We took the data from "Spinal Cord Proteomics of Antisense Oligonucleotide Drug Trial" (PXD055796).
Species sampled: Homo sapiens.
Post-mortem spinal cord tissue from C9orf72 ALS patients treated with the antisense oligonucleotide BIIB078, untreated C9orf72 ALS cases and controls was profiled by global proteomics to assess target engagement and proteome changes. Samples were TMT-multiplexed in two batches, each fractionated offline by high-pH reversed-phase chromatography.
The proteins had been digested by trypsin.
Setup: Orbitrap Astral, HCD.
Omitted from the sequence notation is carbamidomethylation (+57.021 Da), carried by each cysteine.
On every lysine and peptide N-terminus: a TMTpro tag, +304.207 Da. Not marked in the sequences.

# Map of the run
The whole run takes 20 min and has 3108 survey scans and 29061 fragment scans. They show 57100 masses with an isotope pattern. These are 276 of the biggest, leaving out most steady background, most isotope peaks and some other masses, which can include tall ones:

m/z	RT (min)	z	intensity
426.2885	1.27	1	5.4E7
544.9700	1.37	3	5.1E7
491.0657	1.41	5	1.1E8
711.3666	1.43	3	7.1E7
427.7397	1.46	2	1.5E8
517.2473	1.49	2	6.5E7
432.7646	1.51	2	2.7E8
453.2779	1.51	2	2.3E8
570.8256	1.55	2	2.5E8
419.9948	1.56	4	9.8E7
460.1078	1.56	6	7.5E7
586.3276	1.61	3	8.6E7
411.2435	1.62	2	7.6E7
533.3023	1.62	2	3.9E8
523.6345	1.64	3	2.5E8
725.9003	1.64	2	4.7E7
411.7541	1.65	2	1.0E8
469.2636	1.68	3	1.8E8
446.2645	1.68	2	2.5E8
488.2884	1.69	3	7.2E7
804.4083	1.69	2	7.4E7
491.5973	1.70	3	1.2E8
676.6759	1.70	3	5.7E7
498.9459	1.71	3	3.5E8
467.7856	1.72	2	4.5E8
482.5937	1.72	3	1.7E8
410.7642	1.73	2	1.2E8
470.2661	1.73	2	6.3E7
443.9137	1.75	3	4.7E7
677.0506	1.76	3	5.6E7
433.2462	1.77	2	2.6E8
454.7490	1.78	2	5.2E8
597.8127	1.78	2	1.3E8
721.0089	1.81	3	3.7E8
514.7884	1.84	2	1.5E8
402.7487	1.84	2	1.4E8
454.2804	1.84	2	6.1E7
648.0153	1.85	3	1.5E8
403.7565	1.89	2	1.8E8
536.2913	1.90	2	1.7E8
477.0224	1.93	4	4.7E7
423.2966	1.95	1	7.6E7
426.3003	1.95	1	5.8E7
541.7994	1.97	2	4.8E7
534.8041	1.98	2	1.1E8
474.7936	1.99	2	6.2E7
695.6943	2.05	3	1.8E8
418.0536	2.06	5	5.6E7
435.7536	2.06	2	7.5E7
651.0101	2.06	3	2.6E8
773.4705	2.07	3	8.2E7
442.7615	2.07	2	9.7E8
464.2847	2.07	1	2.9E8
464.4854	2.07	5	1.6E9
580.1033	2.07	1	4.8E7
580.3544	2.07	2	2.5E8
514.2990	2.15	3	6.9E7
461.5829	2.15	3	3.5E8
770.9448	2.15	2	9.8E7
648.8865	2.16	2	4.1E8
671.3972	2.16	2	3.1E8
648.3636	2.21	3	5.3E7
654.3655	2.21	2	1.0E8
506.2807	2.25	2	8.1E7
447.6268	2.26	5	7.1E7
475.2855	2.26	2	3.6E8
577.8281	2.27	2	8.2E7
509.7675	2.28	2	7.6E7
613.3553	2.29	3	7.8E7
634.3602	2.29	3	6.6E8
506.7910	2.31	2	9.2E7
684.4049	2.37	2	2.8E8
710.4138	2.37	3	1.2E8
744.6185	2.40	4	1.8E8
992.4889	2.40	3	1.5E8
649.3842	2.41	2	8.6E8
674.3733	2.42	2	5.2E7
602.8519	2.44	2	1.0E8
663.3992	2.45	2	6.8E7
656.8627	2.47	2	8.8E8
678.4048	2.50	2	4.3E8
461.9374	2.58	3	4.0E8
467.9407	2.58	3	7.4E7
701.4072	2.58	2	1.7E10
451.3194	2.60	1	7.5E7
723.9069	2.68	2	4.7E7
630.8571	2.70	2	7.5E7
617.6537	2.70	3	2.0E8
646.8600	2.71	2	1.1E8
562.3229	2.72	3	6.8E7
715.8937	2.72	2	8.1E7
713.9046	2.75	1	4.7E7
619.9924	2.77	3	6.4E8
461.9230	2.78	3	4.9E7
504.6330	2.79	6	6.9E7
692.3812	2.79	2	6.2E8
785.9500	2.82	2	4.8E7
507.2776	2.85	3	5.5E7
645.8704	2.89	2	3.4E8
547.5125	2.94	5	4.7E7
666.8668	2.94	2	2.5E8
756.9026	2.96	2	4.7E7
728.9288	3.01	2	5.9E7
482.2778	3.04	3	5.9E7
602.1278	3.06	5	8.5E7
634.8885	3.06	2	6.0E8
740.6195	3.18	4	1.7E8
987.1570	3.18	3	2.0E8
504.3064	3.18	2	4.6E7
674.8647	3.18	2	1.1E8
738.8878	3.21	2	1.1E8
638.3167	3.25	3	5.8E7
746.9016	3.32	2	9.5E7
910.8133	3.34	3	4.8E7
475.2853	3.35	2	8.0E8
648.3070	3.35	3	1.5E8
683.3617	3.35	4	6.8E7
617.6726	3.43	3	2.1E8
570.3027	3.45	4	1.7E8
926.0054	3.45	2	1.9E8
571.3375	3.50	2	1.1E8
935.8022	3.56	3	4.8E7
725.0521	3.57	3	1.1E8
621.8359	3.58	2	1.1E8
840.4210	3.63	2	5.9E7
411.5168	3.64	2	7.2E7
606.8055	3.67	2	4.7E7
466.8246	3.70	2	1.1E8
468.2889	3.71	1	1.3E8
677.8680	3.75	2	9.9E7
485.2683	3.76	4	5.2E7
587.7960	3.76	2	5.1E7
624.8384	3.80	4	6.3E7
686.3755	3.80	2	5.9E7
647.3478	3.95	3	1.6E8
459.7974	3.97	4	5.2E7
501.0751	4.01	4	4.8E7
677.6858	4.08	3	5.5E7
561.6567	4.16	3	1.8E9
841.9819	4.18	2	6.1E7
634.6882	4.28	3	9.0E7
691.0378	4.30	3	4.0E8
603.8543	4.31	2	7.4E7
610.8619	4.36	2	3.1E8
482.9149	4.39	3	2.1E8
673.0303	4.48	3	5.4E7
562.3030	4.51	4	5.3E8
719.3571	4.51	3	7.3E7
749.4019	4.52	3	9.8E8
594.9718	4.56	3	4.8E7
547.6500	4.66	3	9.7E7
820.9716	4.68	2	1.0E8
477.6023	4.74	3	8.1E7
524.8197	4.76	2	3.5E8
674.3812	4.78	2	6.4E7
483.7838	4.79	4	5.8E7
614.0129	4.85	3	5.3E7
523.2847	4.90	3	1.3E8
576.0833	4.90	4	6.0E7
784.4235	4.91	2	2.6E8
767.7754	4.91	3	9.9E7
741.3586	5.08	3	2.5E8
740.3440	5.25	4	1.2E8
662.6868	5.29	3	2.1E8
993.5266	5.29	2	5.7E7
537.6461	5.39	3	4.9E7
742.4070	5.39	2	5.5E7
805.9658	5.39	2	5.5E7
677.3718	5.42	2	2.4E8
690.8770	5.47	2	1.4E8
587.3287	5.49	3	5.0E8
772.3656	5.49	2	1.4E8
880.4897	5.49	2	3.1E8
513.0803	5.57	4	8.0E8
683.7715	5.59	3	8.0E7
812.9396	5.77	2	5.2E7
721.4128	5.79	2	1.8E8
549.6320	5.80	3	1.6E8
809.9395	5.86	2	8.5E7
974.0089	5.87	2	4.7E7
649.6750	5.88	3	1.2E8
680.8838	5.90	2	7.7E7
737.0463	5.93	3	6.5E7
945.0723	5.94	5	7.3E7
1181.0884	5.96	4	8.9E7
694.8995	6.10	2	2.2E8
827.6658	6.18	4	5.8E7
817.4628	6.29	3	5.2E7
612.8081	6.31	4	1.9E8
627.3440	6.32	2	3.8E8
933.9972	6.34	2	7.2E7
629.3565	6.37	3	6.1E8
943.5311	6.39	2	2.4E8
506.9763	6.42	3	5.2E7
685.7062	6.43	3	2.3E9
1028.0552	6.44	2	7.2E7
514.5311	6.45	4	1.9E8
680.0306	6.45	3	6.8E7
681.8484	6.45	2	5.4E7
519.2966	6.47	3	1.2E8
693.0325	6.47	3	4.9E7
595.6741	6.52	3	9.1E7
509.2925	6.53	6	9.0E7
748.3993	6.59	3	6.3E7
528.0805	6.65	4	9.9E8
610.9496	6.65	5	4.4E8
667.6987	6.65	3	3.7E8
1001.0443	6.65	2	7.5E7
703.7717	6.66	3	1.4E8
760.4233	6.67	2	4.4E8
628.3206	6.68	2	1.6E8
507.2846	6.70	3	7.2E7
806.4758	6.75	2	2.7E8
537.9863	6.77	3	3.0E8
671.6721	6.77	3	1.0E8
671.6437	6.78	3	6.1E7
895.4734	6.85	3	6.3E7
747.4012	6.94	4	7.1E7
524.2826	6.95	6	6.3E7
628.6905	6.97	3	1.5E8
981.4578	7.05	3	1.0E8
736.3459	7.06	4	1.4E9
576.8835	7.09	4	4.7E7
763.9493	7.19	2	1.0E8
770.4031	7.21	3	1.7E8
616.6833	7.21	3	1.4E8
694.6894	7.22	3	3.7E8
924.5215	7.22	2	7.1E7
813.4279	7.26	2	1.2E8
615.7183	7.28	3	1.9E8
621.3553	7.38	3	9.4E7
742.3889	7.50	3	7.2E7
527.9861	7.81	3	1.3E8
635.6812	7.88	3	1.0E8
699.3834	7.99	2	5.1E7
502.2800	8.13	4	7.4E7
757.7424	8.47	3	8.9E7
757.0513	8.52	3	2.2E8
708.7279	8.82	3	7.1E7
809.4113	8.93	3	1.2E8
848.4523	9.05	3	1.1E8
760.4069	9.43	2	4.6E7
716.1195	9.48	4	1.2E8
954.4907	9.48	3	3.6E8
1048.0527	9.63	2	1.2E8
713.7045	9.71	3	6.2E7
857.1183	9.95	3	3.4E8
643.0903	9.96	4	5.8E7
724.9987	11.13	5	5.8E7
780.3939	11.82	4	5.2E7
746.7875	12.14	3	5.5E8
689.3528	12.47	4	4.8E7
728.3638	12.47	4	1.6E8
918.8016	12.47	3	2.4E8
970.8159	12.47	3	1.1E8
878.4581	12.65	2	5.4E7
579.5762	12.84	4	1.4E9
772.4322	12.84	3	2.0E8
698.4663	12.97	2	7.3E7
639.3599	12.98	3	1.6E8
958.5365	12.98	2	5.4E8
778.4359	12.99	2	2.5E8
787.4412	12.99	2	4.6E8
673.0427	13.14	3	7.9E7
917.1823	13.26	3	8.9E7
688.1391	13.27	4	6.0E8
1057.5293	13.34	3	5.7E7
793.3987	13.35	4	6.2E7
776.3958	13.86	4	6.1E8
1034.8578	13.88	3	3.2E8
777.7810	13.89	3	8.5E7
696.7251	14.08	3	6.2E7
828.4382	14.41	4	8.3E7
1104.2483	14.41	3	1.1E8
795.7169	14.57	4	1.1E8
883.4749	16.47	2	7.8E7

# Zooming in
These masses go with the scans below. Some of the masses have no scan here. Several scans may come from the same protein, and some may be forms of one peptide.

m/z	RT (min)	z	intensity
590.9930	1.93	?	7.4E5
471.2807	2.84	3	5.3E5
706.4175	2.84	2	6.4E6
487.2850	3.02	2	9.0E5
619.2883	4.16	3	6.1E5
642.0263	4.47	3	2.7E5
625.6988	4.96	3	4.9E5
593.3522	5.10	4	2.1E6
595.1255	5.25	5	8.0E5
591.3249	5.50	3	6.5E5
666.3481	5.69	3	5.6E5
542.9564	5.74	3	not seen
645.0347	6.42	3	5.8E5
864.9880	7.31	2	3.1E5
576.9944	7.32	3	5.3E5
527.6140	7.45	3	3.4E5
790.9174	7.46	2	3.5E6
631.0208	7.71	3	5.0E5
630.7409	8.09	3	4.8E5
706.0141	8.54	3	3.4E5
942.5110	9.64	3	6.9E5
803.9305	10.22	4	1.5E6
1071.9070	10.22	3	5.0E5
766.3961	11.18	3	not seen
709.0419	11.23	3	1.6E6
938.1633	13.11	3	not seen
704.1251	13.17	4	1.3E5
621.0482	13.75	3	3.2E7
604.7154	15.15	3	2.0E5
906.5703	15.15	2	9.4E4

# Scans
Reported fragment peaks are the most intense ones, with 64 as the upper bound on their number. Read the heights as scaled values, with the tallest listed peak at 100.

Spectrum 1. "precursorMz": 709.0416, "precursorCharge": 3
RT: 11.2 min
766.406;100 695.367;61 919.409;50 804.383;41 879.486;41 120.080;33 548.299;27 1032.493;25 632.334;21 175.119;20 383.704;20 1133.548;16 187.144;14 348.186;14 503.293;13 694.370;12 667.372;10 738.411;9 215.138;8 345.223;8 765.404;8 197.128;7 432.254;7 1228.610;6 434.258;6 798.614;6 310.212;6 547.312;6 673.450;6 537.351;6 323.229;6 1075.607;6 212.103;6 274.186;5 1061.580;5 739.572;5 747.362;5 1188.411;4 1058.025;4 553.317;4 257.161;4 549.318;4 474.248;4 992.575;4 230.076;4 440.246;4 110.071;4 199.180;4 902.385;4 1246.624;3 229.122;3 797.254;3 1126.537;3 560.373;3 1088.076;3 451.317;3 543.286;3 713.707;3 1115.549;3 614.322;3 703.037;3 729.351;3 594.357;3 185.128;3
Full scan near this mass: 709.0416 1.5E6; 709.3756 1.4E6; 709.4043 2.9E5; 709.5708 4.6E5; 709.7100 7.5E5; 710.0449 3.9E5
Sequence: ENFAILTIDGDEASAVR
Assignment confidence: confident
Other possibilities: none found
Fragment assignments: 766.406 = b4 | 695.367 = b3 | 919.409 = y9 | 804.383 = y8 | 879.486 = b5 | 120.080 = F immonium | 548.299 = b2 | 1032.493 = y10 | 632.334 = y6 | 175.119 = y1 | 1133.548 = y11 | 187.144 = int. LT-CO | 503.293 = y5 | 667.372 = a3 | 738.411 = a4 | 215.138 = int. LT | 345.223 = y3 | 197.128 = int. LT-H2O | 432.254 = y4 | 1228.610 = y12-H2O | 434.258 = b1 | 1075.607 = b7-H2O | 274.186 = y2 | 747.362 = y7 | 257.161 = y2-NH3 | 992.575 = b6 | 902.385 = y9-NH3 | 1246.624 = y12 | 614.322 = y6-H2O | 703.037 = precursor-H2O^3 | 729.351 = y7-H2O | 185.128 = int. AI

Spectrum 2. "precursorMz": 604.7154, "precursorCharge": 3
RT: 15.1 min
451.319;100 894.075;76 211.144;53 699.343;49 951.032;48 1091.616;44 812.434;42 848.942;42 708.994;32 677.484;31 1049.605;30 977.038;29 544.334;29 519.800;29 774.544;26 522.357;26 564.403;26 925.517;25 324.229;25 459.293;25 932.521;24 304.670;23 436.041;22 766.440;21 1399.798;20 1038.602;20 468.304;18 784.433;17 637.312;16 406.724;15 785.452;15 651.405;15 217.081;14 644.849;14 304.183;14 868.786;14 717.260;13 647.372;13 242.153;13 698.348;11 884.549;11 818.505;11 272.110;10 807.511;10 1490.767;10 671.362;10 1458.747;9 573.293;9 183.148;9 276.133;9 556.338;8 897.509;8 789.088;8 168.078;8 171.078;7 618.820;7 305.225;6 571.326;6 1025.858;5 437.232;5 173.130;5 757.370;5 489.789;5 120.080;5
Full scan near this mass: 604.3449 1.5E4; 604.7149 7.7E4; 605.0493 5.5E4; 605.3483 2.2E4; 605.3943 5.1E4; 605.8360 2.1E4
Sequence: YCALLLPLLK
Assignment confidence: confident
Other possibilities: none found
Fragment assignments: 451.319 = y1 | 699.343 = b3 | 812.434 = b4 | 677.484 = y3 | 774.544 = y4 | 564.403 = y2 | 925.517 = b5 | 324.229 = int. LLP | 1038.602 = b6 | 784.433 = a4 | 671.362 = a3

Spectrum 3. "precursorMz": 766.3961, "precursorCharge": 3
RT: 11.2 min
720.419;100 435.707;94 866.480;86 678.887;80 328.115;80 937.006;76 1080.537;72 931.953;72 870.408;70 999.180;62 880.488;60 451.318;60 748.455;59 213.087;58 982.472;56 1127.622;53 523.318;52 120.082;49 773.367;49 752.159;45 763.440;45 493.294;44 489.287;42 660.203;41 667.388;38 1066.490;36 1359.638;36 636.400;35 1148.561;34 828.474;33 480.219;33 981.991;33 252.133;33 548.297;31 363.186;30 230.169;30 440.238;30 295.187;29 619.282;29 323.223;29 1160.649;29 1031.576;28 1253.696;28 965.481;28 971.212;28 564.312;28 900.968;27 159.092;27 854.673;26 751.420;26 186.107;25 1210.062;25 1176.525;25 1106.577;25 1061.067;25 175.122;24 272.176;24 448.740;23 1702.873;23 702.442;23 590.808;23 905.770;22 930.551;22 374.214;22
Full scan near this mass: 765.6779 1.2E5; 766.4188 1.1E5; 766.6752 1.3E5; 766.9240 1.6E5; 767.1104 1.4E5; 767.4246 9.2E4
Sequence: TSLNPN(deam)DLGPLPPGWEER
Assignment confidence: leaning
Other possibilities: none found
Fragment assignments: 720.419 = b4 | 435.707 = y7^2 | 328.115 = int. PN(deam)D | 1080.537 = y9 | 870.408 = y7 | 493.294 = b2 | 252.133 = int. PPG | 619.282 = y4 | 965.481 = y8-H2O | 159.092 = W immonium

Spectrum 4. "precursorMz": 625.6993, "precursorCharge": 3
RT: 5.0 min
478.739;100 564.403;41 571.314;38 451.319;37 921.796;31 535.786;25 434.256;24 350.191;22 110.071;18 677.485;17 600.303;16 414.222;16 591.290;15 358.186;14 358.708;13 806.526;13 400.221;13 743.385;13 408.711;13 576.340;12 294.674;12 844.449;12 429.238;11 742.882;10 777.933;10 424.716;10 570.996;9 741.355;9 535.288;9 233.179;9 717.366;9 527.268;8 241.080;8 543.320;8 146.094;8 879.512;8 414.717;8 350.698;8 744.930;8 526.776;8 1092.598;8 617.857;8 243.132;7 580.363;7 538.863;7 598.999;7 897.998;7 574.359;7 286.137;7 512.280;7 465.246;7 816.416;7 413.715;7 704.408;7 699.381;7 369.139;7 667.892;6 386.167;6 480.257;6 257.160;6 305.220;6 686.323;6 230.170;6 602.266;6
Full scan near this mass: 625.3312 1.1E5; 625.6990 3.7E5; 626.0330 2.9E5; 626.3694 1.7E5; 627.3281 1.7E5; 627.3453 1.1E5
Sequence: EHQQELEILK
Assignment confidence: confident
Other possibilities: none found
Fragment assignments: 478.739 = b5^2 | 564.403 = y2 | 571.314 = b2 | 451.319 = y1 | 434.256 = b1 | 350.191 = b3^2 | 110.071 = H immonium | 677.485 = y3 | 414.222 = b4^2 | 591.290 = b7-NH3^2 | 806.526 = y4 | 535.288 = b6^2 | 543.320 = a2 | 526.776 = b6-NH3^2 | 243.132 = int. EL | 699.381 = b3 | 386.167 = int. QQE

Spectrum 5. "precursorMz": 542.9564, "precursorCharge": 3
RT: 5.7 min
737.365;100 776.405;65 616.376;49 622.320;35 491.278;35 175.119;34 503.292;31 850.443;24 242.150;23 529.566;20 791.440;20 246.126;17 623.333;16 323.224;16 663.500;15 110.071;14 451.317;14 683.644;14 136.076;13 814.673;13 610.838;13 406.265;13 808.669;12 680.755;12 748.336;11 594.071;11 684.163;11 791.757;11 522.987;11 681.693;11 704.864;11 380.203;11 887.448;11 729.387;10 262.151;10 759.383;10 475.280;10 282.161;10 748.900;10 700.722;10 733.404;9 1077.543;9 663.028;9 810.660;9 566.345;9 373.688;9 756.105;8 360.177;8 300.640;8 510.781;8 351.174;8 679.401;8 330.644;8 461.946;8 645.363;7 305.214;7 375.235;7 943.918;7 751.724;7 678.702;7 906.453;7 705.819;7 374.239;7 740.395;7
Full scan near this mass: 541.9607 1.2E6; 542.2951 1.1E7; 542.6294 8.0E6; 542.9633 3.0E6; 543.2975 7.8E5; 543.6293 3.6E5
Sequence: TSEDICLQLSR via the M+1 peak
Assignment confidence: confident
Other possibilities: none found
Fragment assignments: 737.365 = b4 | 776.405 = y6 | 616.376 = y5 | 175.119 = y1 | 503.292 = y4 | 850.443 = b5 | 406.265 = b1 | 262.151 = y2 | 759.383 = y6-NH3 | 475.280 = b2-H2O | 305.214 = tag ion | 375.235 = y3

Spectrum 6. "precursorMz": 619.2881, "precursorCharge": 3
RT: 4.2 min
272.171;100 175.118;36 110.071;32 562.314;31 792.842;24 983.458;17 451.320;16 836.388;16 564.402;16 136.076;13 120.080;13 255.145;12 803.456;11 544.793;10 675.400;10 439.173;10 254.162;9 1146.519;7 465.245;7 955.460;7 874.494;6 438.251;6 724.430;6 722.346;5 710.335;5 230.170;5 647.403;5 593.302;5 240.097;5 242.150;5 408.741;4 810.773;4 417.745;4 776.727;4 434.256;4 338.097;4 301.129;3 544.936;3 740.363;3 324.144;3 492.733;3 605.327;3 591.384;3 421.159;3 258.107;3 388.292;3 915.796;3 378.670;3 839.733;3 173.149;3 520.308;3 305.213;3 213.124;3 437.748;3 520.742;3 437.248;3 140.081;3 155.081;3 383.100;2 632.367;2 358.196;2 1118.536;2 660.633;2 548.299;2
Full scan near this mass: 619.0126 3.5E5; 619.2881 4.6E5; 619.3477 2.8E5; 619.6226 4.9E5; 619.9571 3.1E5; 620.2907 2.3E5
Sequence: CQENFYHWDPR
Assignment confidence: confident
Other possibilities: none found
Fragment assignments: 272.171 = y2 | 175.118 = y1 | 110.071 = H immonium | 792.842 = b9^2 | 983.458 = b5 | 836.388 = b4 | 136.076 = Y immonium | 120.080 = F immonium | 255.145 = y2-NH3 | 439.173 = int. HWD | 254.162 = y2-H2O | 1146.519 = b6 | 465.245 = b1 | 955.460 = a5 | 722.346 = b3 | 710.335 = y5 | 593.302 = b2 | 240.097 = int. QE-H2O | 301.129 = int. YH | 324.144 = int. HW | 258.107 = int. QE | 305.213 = tag ion | 437.248 = a1
Probable second peptide in the scan: EQIQAEQCLK [z=3] - 451.320 = y1 | 562.314 = b2 | 564.402 = y2 | 675.400 = b3 | 724.430 = y3 | 803.456 = b4 | 874.494 = b5

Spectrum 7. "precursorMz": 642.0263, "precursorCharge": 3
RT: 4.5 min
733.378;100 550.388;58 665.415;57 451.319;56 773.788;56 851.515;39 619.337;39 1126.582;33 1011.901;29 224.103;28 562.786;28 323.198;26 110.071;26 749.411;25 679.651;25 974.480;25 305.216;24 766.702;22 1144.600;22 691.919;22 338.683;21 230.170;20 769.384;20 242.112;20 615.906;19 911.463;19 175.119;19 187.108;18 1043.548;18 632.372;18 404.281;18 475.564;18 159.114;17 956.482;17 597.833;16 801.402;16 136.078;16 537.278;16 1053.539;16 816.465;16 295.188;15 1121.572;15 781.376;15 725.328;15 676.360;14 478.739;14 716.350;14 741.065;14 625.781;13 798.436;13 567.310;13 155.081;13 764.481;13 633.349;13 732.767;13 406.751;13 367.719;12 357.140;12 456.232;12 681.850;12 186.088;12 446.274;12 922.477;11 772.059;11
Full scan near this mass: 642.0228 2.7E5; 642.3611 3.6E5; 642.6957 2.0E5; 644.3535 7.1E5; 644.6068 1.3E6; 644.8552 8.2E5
Sequence: EGQGGPGSVSVDVK
Assignment confidence: confident
Other possibilities: none found
Fragment assignments: 733.378 = b5 | 550.388 = y2 | 665.415 = y3 | 451.319 = y1 | 851.515 = y5 | 619.337 = b3 | 224.103 = int. PGS-H2O | 974.480 = b8 | 305.216 = tag ion | 242.112 = int. PGS | 956.482 = b8-H2O | 676.360 = b4 | 716.350 = b5-NH3 | 764.481 = y4

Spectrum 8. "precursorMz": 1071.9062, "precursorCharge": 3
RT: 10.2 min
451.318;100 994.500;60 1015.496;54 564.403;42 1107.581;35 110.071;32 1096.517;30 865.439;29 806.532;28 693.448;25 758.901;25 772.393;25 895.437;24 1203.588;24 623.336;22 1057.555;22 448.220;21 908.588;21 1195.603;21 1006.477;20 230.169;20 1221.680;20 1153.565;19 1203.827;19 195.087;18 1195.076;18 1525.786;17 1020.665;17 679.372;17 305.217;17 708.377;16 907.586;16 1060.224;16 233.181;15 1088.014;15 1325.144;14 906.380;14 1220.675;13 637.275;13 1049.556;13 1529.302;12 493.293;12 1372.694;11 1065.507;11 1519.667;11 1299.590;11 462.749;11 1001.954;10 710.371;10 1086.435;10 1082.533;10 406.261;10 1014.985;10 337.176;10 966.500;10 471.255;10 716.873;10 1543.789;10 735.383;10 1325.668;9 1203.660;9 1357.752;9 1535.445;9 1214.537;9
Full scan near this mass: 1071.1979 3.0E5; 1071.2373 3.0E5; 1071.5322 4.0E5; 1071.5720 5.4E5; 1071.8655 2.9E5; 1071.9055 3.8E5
Sequence: TSESEGVILHGEGQQGDYITLELK via the M+2 peak
Assignment confidence: confident
Other possibilities: none found
Fragment assignments: 451.318 = y1 | 994.500 = b7 | 564.403 = y2 | 1107.581 = b8 | 110.071 = H immonium | 1096.517 = b18^2 | 806.532 = y4 | 693.448 = y3 | 772.393 = b12^2 | 895.437 = b6 | 1203.588 = b20^2 | 908.588 = y5 M+1 | 1006.477 = b17-NH3^2 | 1221.680 = b9 M+1 | 195.087 = int. HG | 1195.076 = b20-NH3^2 | 1525.786 = b12-H2O | 1020.665 = y6 | 679.372 = b10^2 | 907.586 = y5 | 1088.014 = b18-NH3^2 | 1220.675 = b9 | 493.293 = b2 | 1372.694 = b23-NH3^2 | 406.261 = b1 | 1014.985 = b17^2 | 966.500 = a7 | 1543.789 = b12 | 1357.752 = b10

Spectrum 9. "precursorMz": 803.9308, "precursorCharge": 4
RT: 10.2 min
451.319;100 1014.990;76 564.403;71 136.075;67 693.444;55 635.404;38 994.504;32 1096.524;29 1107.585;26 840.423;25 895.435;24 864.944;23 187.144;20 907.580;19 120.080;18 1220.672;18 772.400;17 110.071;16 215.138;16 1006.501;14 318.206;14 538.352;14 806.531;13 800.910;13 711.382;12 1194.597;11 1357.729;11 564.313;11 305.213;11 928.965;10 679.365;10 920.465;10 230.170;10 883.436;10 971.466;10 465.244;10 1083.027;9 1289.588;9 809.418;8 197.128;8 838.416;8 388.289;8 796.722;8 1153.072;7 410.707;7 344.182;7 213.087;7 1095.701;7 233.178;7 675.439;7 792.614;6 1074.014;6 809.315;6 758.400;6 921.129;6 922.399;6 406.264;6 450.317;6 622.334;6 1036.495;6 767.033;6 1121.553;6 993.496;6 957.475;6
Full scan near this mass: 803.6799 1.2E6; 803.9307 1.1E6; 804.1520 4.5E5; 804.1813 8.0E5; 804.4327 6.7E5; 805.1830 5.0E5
Sequence: TSESEGVILHGEGQQGDYITLELK via the M+1 peak
Assignment confidence: confident
Other possibilities: none found
Fragment assignments: 451.319 = y1 | 1014.990 = b17^2 | 564.403 = y2 | 136.075 = Y immonium | 693.444 = y3 | 994.504 = b7 | 1096.524 = b18^2 | 1107.585 = b8 | 895.435 = b6 | 864.944 = b14^2 | 187.144 = int. IT-CO | 907.580 = y5 | 1220.672 = b9 | 772.400 = b12^2 | 110.071 = H immonium | 215.138 = int. IT | 806.531 = y4 | 800.910 = b13^2 | 1194.597 = b20-H2O^2 | 1357.729 = b10 | 305.213 = tag ion | 928.965 = b15^2 | 679.365 = b10^2 | 920.465 = b15-NH3^2 | 197.128 = int. IT-H2O | 838.416 = b5 | 1153.072 = b19^2 | 344.182 = int. TLE | 675.439 = y3-H2O | 406.264 = b1 | 622.334 = b3 | 957.475 = b16^2

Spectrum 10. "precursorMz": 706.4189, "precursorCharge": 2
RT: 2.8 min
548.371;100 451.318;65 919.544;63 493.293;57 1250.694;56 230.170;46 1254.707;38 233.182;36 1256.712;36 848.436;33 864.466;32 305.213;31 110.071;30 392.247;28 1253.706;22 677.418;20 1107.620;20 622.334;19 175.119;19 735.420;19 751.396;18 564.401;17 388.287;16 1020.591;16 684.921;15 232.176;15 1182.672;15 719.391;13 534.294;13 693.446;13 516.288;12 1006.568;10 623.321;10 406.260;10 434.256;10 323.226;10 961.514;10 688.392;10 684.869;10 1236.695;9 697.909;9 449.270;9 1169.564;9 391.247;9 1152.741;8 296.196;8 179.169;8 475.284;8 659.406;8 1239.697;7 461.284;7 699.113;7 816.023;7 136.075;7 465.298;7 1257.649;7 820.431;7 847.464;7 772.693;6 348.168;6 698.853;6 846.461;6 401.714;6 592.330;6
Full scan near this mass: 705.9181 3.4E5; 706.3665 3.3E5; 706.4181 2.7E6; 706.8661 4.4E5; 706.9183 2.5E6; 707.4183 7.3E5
Sequence: TSEIEPK
Assignment confidence: confident
Other possibilities: none found
Fragment assignments: 548.371 = y2 | 451.318 = y1 | 919.544 = y5 | 493.293 = b2 | 864.466 = b5 | 305.213 = tag ion | 677.418 = y3 | 622.334 = b3 | 735.420 = b4 | 1006.568 = y6 | 406.260 = b1 | 961.514 = b6 | 697.909 = precursor-NH3^2 | 475.284 = b2-H2O | 659.406 = y3-H2O | 465.298 = a2 | 847.464 = b5-H2O M+1 | 846.461 = b5-H2O

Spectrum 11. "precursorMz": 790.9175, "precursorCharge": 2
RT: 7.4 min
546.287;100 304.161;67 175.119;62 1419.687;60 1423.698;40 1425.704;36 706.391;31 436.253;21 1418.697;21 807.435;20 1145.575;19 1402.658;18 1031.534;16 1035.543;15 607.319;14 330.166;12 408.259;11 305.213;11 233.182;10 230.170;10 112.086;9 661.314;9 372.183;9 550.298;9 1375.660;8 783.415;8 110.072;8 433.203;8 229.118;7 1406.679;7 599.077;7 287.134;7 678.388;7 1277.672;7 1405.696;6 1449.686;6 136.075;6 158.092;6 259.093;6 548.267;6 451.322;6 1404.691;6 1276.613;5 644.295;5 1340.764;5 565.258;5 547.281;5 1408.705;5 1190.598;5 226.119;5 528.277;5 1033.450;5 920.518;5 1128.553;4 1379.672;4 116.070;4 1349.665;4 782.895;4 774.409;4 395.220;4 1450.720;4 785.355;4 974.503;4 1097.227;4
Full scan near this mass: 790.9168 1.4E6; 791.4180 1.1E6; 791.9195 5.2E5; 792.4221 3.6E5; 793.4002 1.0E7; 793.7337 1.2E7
Sequence: MNGVTLDLEER
Assignment confidence: confident
Other possibilities: none found
Fragment assignments: 546.287 = y4 | 304.161 = y2 | 175.119 = y1 | 706.391 = b4 | 436.253 = b1 | 807.435 = b5 | 1145.575 = y10 | 1031.534 = y9 | 1035.543 = b7 | 607.319 = b3 | 330.166 = int. TLD | 408.259 = a1 | 305.213 = tag ion | 112.086 = R-NH3 immonium | 661.314 = y5 | 550.298 = b2 | 433.203 = y3 | 229.118 = int. LD | 287.134 = y2-NH3 | 678.388 = a4 | 1277.672 = b9 | 158.092 = y1-NH3 | 259.093 = int. EE | 528.277 = y4-H2O | 920.518 = b6 | 1128.553 = y10-NH3

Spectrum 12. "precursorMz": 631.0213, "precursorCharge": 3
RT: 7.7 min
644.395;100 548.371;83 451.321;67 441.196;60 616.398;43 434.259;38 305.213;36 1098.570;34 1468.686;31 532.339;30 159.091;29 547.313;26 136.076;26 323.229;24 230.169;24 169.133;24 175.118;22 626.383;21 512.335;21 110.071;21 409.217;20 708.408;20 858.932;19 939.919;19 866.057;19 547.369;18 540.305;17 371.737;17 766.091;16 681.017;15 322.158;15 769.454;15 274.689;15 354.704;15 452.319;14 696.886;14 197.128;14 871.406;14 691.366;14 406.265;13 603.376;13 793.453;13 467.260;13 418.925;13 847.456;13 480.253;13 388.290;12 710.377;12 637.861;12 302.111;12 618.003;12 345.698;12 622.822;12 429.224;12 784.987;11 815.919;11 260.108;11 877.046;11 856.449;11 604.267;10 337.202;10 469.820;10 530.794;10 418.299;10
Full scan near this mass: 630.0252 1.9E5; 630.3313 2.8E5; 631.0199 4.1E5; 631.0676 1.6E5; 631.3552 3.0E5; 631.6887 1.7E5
Sequence: EPLPVEDVCPK
Assignment confidence: confident
Other possibilities: none found
Fragment assignments: 644.395 = b3 | 548.371 = y2 | 451.321 = y1 | 441.196 = int. PVED | 616.398 = a3 | 434.259 = b1 | 305.213 = tag ion | 626.383 = b3-H2O | 708.408 = y3 | 274.689 = y2^2 | 354.704 = y3^2 | 691.366 = y3-NH3 | 406.265 = a1

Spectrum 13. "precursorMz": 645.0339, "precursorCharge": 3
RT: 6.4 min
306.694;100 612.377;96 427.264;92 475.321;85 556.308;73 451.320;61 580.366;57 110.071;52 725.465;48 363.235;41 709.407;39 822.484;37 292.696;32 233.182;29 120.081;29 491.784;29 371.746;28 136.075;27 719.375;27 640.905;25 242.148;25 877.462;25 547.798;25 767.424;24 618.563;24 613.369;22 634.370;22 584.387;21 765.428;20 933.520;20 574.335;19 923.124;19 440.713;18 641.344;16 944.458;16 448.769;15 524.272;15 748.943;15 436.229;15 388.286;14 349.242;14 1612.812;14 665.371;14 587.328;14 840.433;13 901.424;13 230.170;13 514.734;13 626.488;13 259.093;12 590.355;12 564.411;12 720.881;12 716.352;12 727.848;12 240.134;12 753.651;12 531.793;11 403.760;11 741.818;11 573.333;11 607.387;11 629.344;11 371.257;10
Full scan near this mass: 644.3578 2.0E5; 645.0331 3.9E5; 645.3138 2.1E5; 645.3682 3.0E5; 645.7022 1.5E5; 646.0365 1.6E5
Sequence: IGHLQEELEEK
Assignment confidence: confident
Other possibilities: none found
Fragment assignments: 306.694 = b3^2 | 612.377 = b3 | 427.264 = b5^2 | 475.321 = b2 | 556.308 = b7^2 | 451.320 = y1 | 580.366 = y2 | 110.071 = H immonium | 725.465 = b4 | 363.235 = b4^2 | 709.407 = y3 | 822.484 = y4 | 491.784 = b6^2 | 242.148 = int. LQ | 547.798 = b7-NH3^2 | 584.387 = a3 | 933.520 = y5-H2O | 436.229 = int. GHLQ | 259.093 = int. EE | 720.881 = y9-H2O^2 | 531.793 = y6-H2O^2

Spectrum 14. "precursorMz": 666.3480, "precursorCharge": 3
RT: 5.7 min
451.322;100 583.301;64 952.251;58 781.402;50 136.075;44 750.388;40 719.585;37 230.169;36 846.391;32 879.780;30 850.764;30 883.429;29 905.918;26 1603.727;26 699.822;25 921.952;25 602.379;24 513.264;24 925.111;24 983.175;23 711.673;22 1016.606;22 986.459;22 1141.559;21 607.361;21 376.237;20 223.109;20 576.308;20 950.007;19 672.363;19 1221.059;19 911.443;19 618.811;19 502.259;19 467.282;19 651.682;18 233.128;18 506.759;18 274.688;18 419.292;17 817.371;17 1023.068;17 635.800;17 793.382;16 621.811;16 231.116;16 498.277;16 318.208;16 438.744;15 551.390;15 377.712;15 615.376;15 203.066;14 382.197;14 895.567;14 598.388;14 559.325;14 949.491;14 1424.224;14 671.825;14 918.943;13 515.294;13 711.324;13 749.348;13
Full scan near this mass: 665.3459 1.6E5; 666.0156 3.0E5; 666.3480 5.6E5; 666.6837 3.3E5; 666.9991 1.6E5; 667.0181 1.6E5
Sequence: RDMGFTEEEFK
Assignment confidence: fairly confident
Other possibilities: none found
Fragment assignments: 451.322 = y1 | 1141.559 = b7 | 506.759 = b6^2 | 635.800 = b8^2 | 598.388 = y2 | 559.325 = b2-NH3

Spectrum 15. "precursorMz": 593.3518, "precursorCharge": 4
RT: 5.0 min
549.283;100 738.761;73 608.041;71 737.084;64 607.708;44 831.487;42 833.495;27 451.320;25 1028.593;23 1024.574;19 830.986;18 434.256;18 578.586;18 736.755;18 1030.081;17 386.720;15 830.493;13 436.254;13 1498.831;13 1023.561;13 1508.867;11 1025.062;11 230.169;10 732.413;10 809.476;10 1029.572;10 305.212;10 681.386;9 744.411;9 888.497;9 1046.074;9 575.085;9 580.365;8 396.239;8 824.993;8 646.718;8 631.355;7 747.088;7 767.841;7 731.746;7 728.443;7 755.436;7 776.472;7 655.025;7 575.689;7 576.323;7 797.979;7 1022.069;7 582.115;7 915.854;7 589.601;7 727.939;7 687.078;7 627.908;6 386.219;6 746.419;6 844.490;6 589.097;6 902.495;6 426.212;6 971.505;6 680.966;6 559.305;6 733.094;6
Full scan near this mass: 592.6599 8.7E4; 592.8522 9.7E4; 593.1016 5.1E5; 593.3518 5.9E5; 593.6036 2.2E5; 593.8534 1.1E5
Sequence: EDPIRAEEELKK via the M+1 peak
Assignment confidence: tentative
Other possibilities: none found
Fragment assignments: 549.283 = b2 | 608.041 = y10^3 M+1 | 607.708 = y10^3 | 451.320 = y1 | 434.256 = b1 | 305.212 = tag ion | 728.443 = y7^2 M+1 | 727.939 = y7^2

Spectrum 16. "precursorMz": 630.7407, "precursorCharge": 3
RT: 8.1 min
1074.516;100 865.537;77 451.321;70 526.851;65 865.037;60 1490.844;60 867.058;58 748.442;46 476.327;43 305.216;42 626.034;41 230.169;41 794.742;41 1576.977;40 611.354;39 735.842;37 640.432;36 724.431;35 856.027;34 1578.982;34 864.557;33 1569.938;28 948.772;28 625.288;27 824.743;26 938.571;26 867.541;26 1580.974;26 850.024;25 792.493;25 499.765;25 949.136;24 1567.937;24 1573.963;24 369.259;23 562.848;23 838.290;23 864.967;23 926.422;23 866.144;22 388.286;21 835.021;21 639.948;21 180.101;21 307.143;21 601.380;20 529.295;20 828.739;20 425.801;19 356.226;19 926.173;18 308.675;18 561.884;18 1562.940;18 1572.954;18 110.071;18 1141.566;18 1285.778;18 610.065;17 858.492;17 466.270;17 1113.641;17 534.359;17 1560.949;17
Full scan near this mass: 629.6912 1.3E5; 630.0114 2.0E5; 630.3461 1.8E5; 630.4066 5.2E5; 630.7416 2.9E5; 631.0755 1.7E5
Sequence: unassigned

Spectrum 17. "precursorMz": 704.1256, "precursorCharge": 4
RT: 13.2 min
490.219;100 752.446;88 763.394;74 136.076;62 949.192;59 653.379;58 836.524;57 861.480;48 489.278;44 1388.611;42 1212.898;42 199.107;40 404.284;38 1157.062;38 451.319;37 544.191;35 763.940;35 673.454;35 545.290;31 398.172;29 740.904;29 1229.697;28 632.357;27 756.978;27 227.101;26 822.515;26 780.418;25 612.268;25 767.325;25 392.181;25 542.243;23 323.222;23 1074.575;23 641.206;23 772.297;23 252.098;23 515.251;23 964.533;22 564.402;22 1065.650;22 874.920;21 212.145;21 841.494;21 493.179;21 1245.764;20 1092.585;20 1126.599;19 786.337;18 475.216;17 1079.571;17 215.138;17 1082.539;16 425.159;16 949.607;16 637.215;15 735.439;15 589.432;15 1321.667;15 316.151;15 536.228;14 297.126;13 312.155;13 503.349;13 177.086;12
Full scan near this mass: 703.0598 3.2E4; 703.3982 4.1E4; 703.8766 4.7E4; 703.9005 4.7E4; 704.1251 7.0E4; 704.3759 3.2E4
Sequence: VVLGYLDDPSEDIQDPVSDK via the M+1 peak
Assignment confidence: confident
Other possibilities: none found
Fragment assignments: 752.446 = y4 | 136.076 = Y immonium | 653.379 = y3 | 836.524 = b5 | 404.284 = b1 | 451.319 = y1 | 673.454 = b4 | 392.181 = int. YLD | 542.243 = int. PSEDI | 1074.575 = y7-H2O | 964.533 = y6 | 874.920 = y13^2 | 1092.585 = y7 | 949.607 = b6 | 312.155 = int. DPV | 503.349 = b2

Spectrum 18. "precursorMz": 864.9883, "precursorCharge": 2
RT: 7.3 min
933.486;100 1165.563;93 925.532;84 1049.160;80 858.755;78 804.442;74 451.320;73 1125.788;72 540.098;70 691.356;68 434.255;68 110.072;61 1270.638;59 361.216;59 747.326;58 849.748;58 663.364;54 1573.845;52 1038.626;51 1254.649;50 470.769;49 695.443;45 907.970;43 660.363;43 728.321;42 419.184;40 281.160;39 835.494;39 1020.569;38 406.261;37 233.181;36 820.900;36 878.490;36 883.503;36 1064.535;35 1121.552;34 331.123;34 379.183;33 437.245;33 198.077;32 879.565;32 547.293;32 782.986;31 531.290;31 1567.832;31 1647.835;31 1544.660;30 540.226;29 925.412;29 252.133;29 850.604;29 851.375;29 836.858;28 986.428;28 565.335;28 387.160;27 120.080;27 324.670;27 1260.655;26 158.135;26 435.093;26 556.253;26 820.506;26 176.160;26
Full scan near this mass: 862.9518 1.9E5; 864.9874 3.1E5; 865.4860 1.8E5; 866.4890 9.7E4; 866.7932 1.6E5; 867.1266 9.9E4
Sequence: EQELEMTIK
Assignment confidence: confident
Other possibilities: none found
Fragment assignments: 933.486 = b5 | 1165.563 = b7 | 925.532 = y5 | 804.442 = b4 | 451.320 = y1 | 691.356 = b3 | 434.255 = b1 | 663.364 = a3 | 1038.626 = y6 | 406.261 = a1 | 1064.535 = b6 | 1260.655 = b8-H2O

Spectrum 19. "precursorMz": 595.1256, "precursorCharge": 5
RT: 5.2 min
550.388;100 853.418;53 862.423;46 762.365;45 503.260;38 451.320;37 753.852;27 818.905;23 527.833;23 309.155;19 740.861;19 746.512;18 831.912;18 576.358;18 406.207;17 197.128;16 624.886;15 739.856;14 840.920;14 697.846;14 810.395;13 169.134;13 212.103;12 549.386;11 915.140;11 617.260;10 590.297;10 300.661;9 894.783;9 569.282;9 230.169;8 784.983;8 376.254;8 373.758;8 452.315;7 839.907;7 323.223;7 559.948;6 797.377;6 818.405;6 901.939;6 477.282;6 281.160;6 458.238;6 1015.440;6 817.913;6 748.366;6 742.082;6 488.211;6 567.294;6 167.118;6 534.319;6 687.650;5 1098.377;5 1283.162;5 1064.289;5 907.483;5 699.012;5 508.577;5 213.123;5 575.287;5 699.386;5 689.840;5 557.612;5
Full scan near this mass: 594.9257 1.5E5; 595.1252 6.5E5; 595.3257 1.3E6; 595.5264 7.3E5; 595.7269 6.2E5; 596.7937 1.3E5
Sequence: AGTR(cit)TDSREDEISPPPPNPVVK
Assignment confidence: tentative
Other possibilities: AGTRTDSR(cit)EDEISPPPPNPVVK [doubtful]
The peaks do not settle the modification site.
Fragment assignments, taking the likeliest candidate: 550.388 = y2 | 853.418 = b13-H2O^2 | 862.423 = b13^2 | 762.365 = b11^2 | 503.260 = int. PPPPN | 451.320 = y1 | 753.852 = b11-NH3^2 | 818.905 = b12^2 | 527.833 = y7^2 | 309.155 = int. PPN | 746.512 = y4 | 576.358 = y8^2 | 406.207 = int. PPPN | 197.128 = int. PV | 624.886 = y9^2 | 697.846 = b10^2 | 810.395 = b12-NH3^2 | 169.134 = int. PV-CO | 212.103 = int. PN | 376.254 = b1 | 373.758 = y4^2 | 901.939 = b14-H2O^2 | 488.211 = int. DSRE | 567.294 = b8-NH3^2 | 534.319 = b3 | 907.483 = b6 | 508.577 = b11^3 | 575.287 = b13^3

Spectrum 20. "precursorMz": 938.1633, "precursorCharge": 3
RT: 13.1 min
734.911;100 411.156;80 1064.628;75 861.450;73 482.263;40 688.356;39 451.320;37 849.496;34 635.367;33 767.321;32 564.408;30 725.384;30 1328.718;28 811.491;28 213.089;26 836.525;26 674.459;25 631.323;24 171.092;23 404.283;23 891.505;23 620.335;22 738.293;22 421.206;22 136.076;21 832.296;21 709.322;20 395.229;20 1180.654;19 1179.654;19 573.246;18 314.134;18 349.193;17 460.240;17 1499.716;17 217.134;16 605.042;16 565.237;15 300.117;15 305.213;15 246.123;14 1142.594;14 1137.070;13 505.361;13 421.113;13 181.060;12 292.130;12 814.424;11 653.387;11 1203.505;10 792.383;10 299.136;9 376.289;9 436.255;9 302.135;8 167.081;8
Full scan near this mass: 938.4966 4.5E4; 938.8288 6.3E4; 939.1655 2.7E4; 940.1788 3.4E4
Sequence: VVLGYLDDPSEDIQDPVSDK
Assignment confidence: fairly confident
Other possibilities: none found
Fragment assignments: 1064.628 = b7 | 451.320 = y1 | 849.496 = y5 | 635.367 = y3-H2O | 725.384 = y10^2 | 836.525 = b5 | 404.283 = b1 | 136.076 = Y immonium | 1180.654 = b8 M+1 | 1179.654 = b8 | 314.134 = int. PSE | 300.117 = int. DPS | 305.213 = tag ion | 653.387 = y3 | 376.289 = a1 | 302.135 = int. VSD

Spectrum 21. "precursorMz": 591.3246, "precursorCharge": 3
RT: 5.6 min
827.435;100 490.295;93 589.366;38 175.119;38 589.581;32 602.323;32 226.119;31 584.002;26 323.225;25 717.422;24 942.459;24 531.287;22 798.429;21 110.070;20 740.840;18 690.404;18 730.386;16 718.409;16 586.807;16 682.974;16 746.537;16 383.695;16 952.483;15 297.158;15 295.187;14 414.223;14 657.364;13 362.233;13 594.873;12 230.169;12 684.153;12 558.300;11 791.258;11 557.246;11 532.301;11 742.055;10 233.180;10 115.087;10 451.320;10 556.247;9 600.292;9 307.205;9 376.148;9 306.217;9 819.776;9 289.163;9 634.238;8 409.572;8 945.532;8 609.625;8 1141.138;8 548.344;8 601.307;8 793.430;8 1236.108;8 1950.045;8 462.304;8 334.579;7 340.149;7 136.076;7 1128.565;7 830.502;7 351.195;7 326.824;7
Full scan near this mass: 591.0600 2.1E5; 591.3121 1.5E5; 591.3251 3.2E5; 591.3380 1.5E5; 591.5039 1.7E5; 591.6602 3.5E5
Sequence: GQVQLDPQALQDR
Assignment confidence: confident
Other possibilities: none found
Fragment assignments: 827.435 = y7 | 490.295 = b2 | 589.366 = b3 | 175.119 = y1 | 602.323 = y5 | 226.119 = int. PQ | 717.422 = b4 | 942.459 = y8 | 531.287 = y4 | 730.386 = y6 | 297.158 = int. PQA | 414.223 = y7^2 | 362.233 = b1 | 945.532 = b6 | 462.304 = a2 | 830.502 = b5

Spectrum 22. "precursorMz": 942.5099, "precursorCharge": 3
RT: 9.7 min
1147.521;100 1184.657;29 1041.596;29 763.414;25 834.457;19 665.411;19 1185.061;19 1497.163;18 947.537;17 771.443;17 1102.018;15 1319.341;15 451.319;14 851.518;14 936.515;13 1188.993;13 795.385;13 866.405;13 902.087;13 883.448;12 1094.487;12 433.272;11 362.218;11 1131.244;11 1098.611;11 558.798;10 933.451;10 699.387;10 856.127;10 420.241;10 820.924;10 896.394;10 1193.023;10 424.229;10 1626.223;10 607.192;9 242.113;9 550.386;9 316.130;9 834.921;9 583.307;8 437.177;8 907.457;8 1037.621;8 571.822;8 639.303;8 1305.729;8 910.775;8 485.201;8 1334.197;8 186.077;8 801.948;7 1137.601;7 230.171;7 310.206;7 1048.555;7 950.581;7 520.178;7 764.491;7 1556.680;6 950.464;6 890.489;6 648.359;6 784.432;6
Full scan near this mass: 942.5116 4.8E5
Sequence: EELSALTREGQ(deam)GGPGSVSVDVK via the M+1 peak
Assignment confidence: fairly confident
Other possibilities: EELSALTREGQGGPGSVSVDVK via the M+2 peak [doubtful]
The extra dalton could be deamidation or an isotope peak.
Fragment assignments, taking the likeliest candidate: 763.414 = b4 | 834.457 = b5 | 665.411 = y3 | 947.537 = b6 | 451.319 = y1 | 851.518 = y5 | 550.386 = y2 | 1037.621 = y7 | 1305.729 = y11 | 950.581 = y6 | 764.491 = y4

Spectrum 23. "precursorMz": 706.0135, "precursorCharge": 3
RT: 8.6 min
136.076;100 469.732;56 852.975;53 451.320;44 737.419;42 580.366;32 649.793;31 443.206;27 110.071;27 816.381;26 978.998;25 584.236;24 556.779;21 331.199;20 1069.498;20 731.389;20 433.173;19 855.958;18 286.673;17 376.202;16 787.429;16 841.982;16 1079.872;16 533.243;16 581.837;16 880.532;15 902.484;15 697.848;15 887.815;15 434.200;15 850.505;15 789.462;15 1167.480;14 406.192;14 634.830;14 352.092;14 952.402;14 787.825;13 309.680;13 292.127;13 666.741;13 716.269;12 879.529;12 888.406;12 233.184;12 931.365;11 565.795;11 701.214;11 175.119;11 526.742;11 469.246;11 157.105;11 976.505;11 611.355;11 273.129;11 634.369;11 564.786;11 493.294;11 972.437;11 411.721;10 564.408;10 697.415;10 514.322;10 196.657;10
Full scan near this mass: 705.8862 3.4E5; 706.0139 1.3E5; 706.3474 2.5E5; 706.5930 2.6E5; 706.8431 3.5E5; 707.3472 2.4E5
Sequence: STPFIVPSS(ph)PTEQEGR
Assignment confidence: leaning
Other possibilities: none found
Fragment assignments: 737.419 = b4 | 443.206 = y8-H3PO4^2 | 816.381 = y7 | 584.236 = y10^2 | 1069.498 = y10-H3PO4 | 850.505 = b5 | 1167.480 = y10 | 175.119 = y1 | 493.294 = b2 | 972.437 = y9-H3PO4

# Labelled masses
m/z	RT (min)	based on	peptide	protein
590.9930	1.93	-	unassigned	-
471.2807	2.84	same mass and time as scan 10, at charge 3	TSEIEPK	TP53BP1
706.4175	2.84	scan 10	TSEIEPK	TP53BP1
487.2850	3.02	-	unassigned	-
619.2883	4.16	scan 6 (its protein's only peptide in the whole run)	CQENFYHWDPR	LAMC3 (rests on one peptide)
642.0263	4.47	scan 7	EGQGGPGSVSVDVK	SYNM
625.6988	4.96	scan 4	EHQQELEILK	GOLGA4
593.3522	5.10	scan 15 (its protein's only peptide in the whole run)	EDPIRAEEELKK via the M+1 peak (uncertain)	PLD1, if the peptide is right (rests on one peptide)
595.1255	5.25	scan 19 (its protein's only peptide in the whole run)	AGTR(cit)TDSREDEISPPPPNPVVK (uncertain)	PRKAR1A, if the peptide is right (rests on one peptide)
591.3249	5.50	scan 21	GQVQLDPQALQDR	BCR
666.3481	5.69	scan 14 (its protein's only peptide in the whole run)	RDMGFTEEEFK	ADA (rests on one peptide)
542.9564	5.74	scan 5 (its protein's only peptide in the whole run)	TSEDICLQLSR via the M+1 peak	MOSPD2 (rests on one peptide)
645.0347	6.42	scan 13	IGHLQEELEEK	GOLGA4
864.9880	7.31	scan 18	EQELEMTIK	GOLGA4
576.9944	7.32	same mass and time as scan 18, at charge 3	EQELEMTIK	GOLGA4
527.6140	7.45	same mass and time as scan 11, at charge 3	MNGVTLDLEER	CNTNAP2
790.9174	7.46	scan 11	MNGVTLDLEER	CNTNAP2
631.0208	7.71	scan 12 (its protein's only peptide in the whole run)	EPLPVEDVCPK	AKAP1 (rests on one peptide)
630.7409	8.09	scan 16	unassigned	-
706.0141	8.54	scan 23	STPFIVPSS(ph)PTEQEGR (uncertain)	TP53BP1, if the peptide is right
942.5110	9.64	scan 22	EELSALTREGQ(deam)GGPGSVSVDVK via the M+1 peak	SYNM
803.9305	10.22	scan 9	TSESEGVILHGEGQQGDYITLELK via the M+1 peak	CNTNAP2
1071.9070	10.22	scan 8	TSESEGVILHGEGQQGDYITLELK via the M+2 peak	CNTNAP2
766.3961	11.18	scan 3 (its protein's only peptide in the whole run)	TSLNPN(deam)DLGPLPPGWEER (uncertain)	NEDD4L, if the peptide is right (rests on one peptide)
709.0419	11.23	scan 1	ENFAILTIDGDEASAVR	CNTNAP2
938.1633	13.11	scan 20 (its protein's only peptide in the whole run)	VVLGYLDDPSEDIQDPVSDK	PLD1 (rests on one peptide)
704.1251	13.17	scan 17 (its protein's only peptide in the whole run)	VVLGYLDDPSEDIQDPVSDK via the M+1 peak	PLD1 (rests on one peptide)
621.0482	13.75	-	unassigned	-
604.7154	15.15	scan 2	YCALLLPLLK	EIF2B5
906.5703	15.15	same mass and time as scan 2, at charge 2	YCALLLPLLK	EIF2B5

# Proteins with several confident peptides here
- Scans 1, 8, 9 and 11: 3 peptides of Contactin-associated protein-like 2 (CNTNAP2, Q9UHC6). These scans cover residues 218-241, 467-483 and 942-952 of its 1331 residues.
- Scans 4, 13 and 18: 3 peptides of Golgin subfamily A member 4 (GOLGA4, Q13439). These scans cover residues 1794-1804, 1959-1968 and 2009-2017 of its 2230 residues.
- Scans 7 and 22: 2 peptides of Synemin (SYNM, O15061). These scans cover residues 966-987 of its 1565 residues.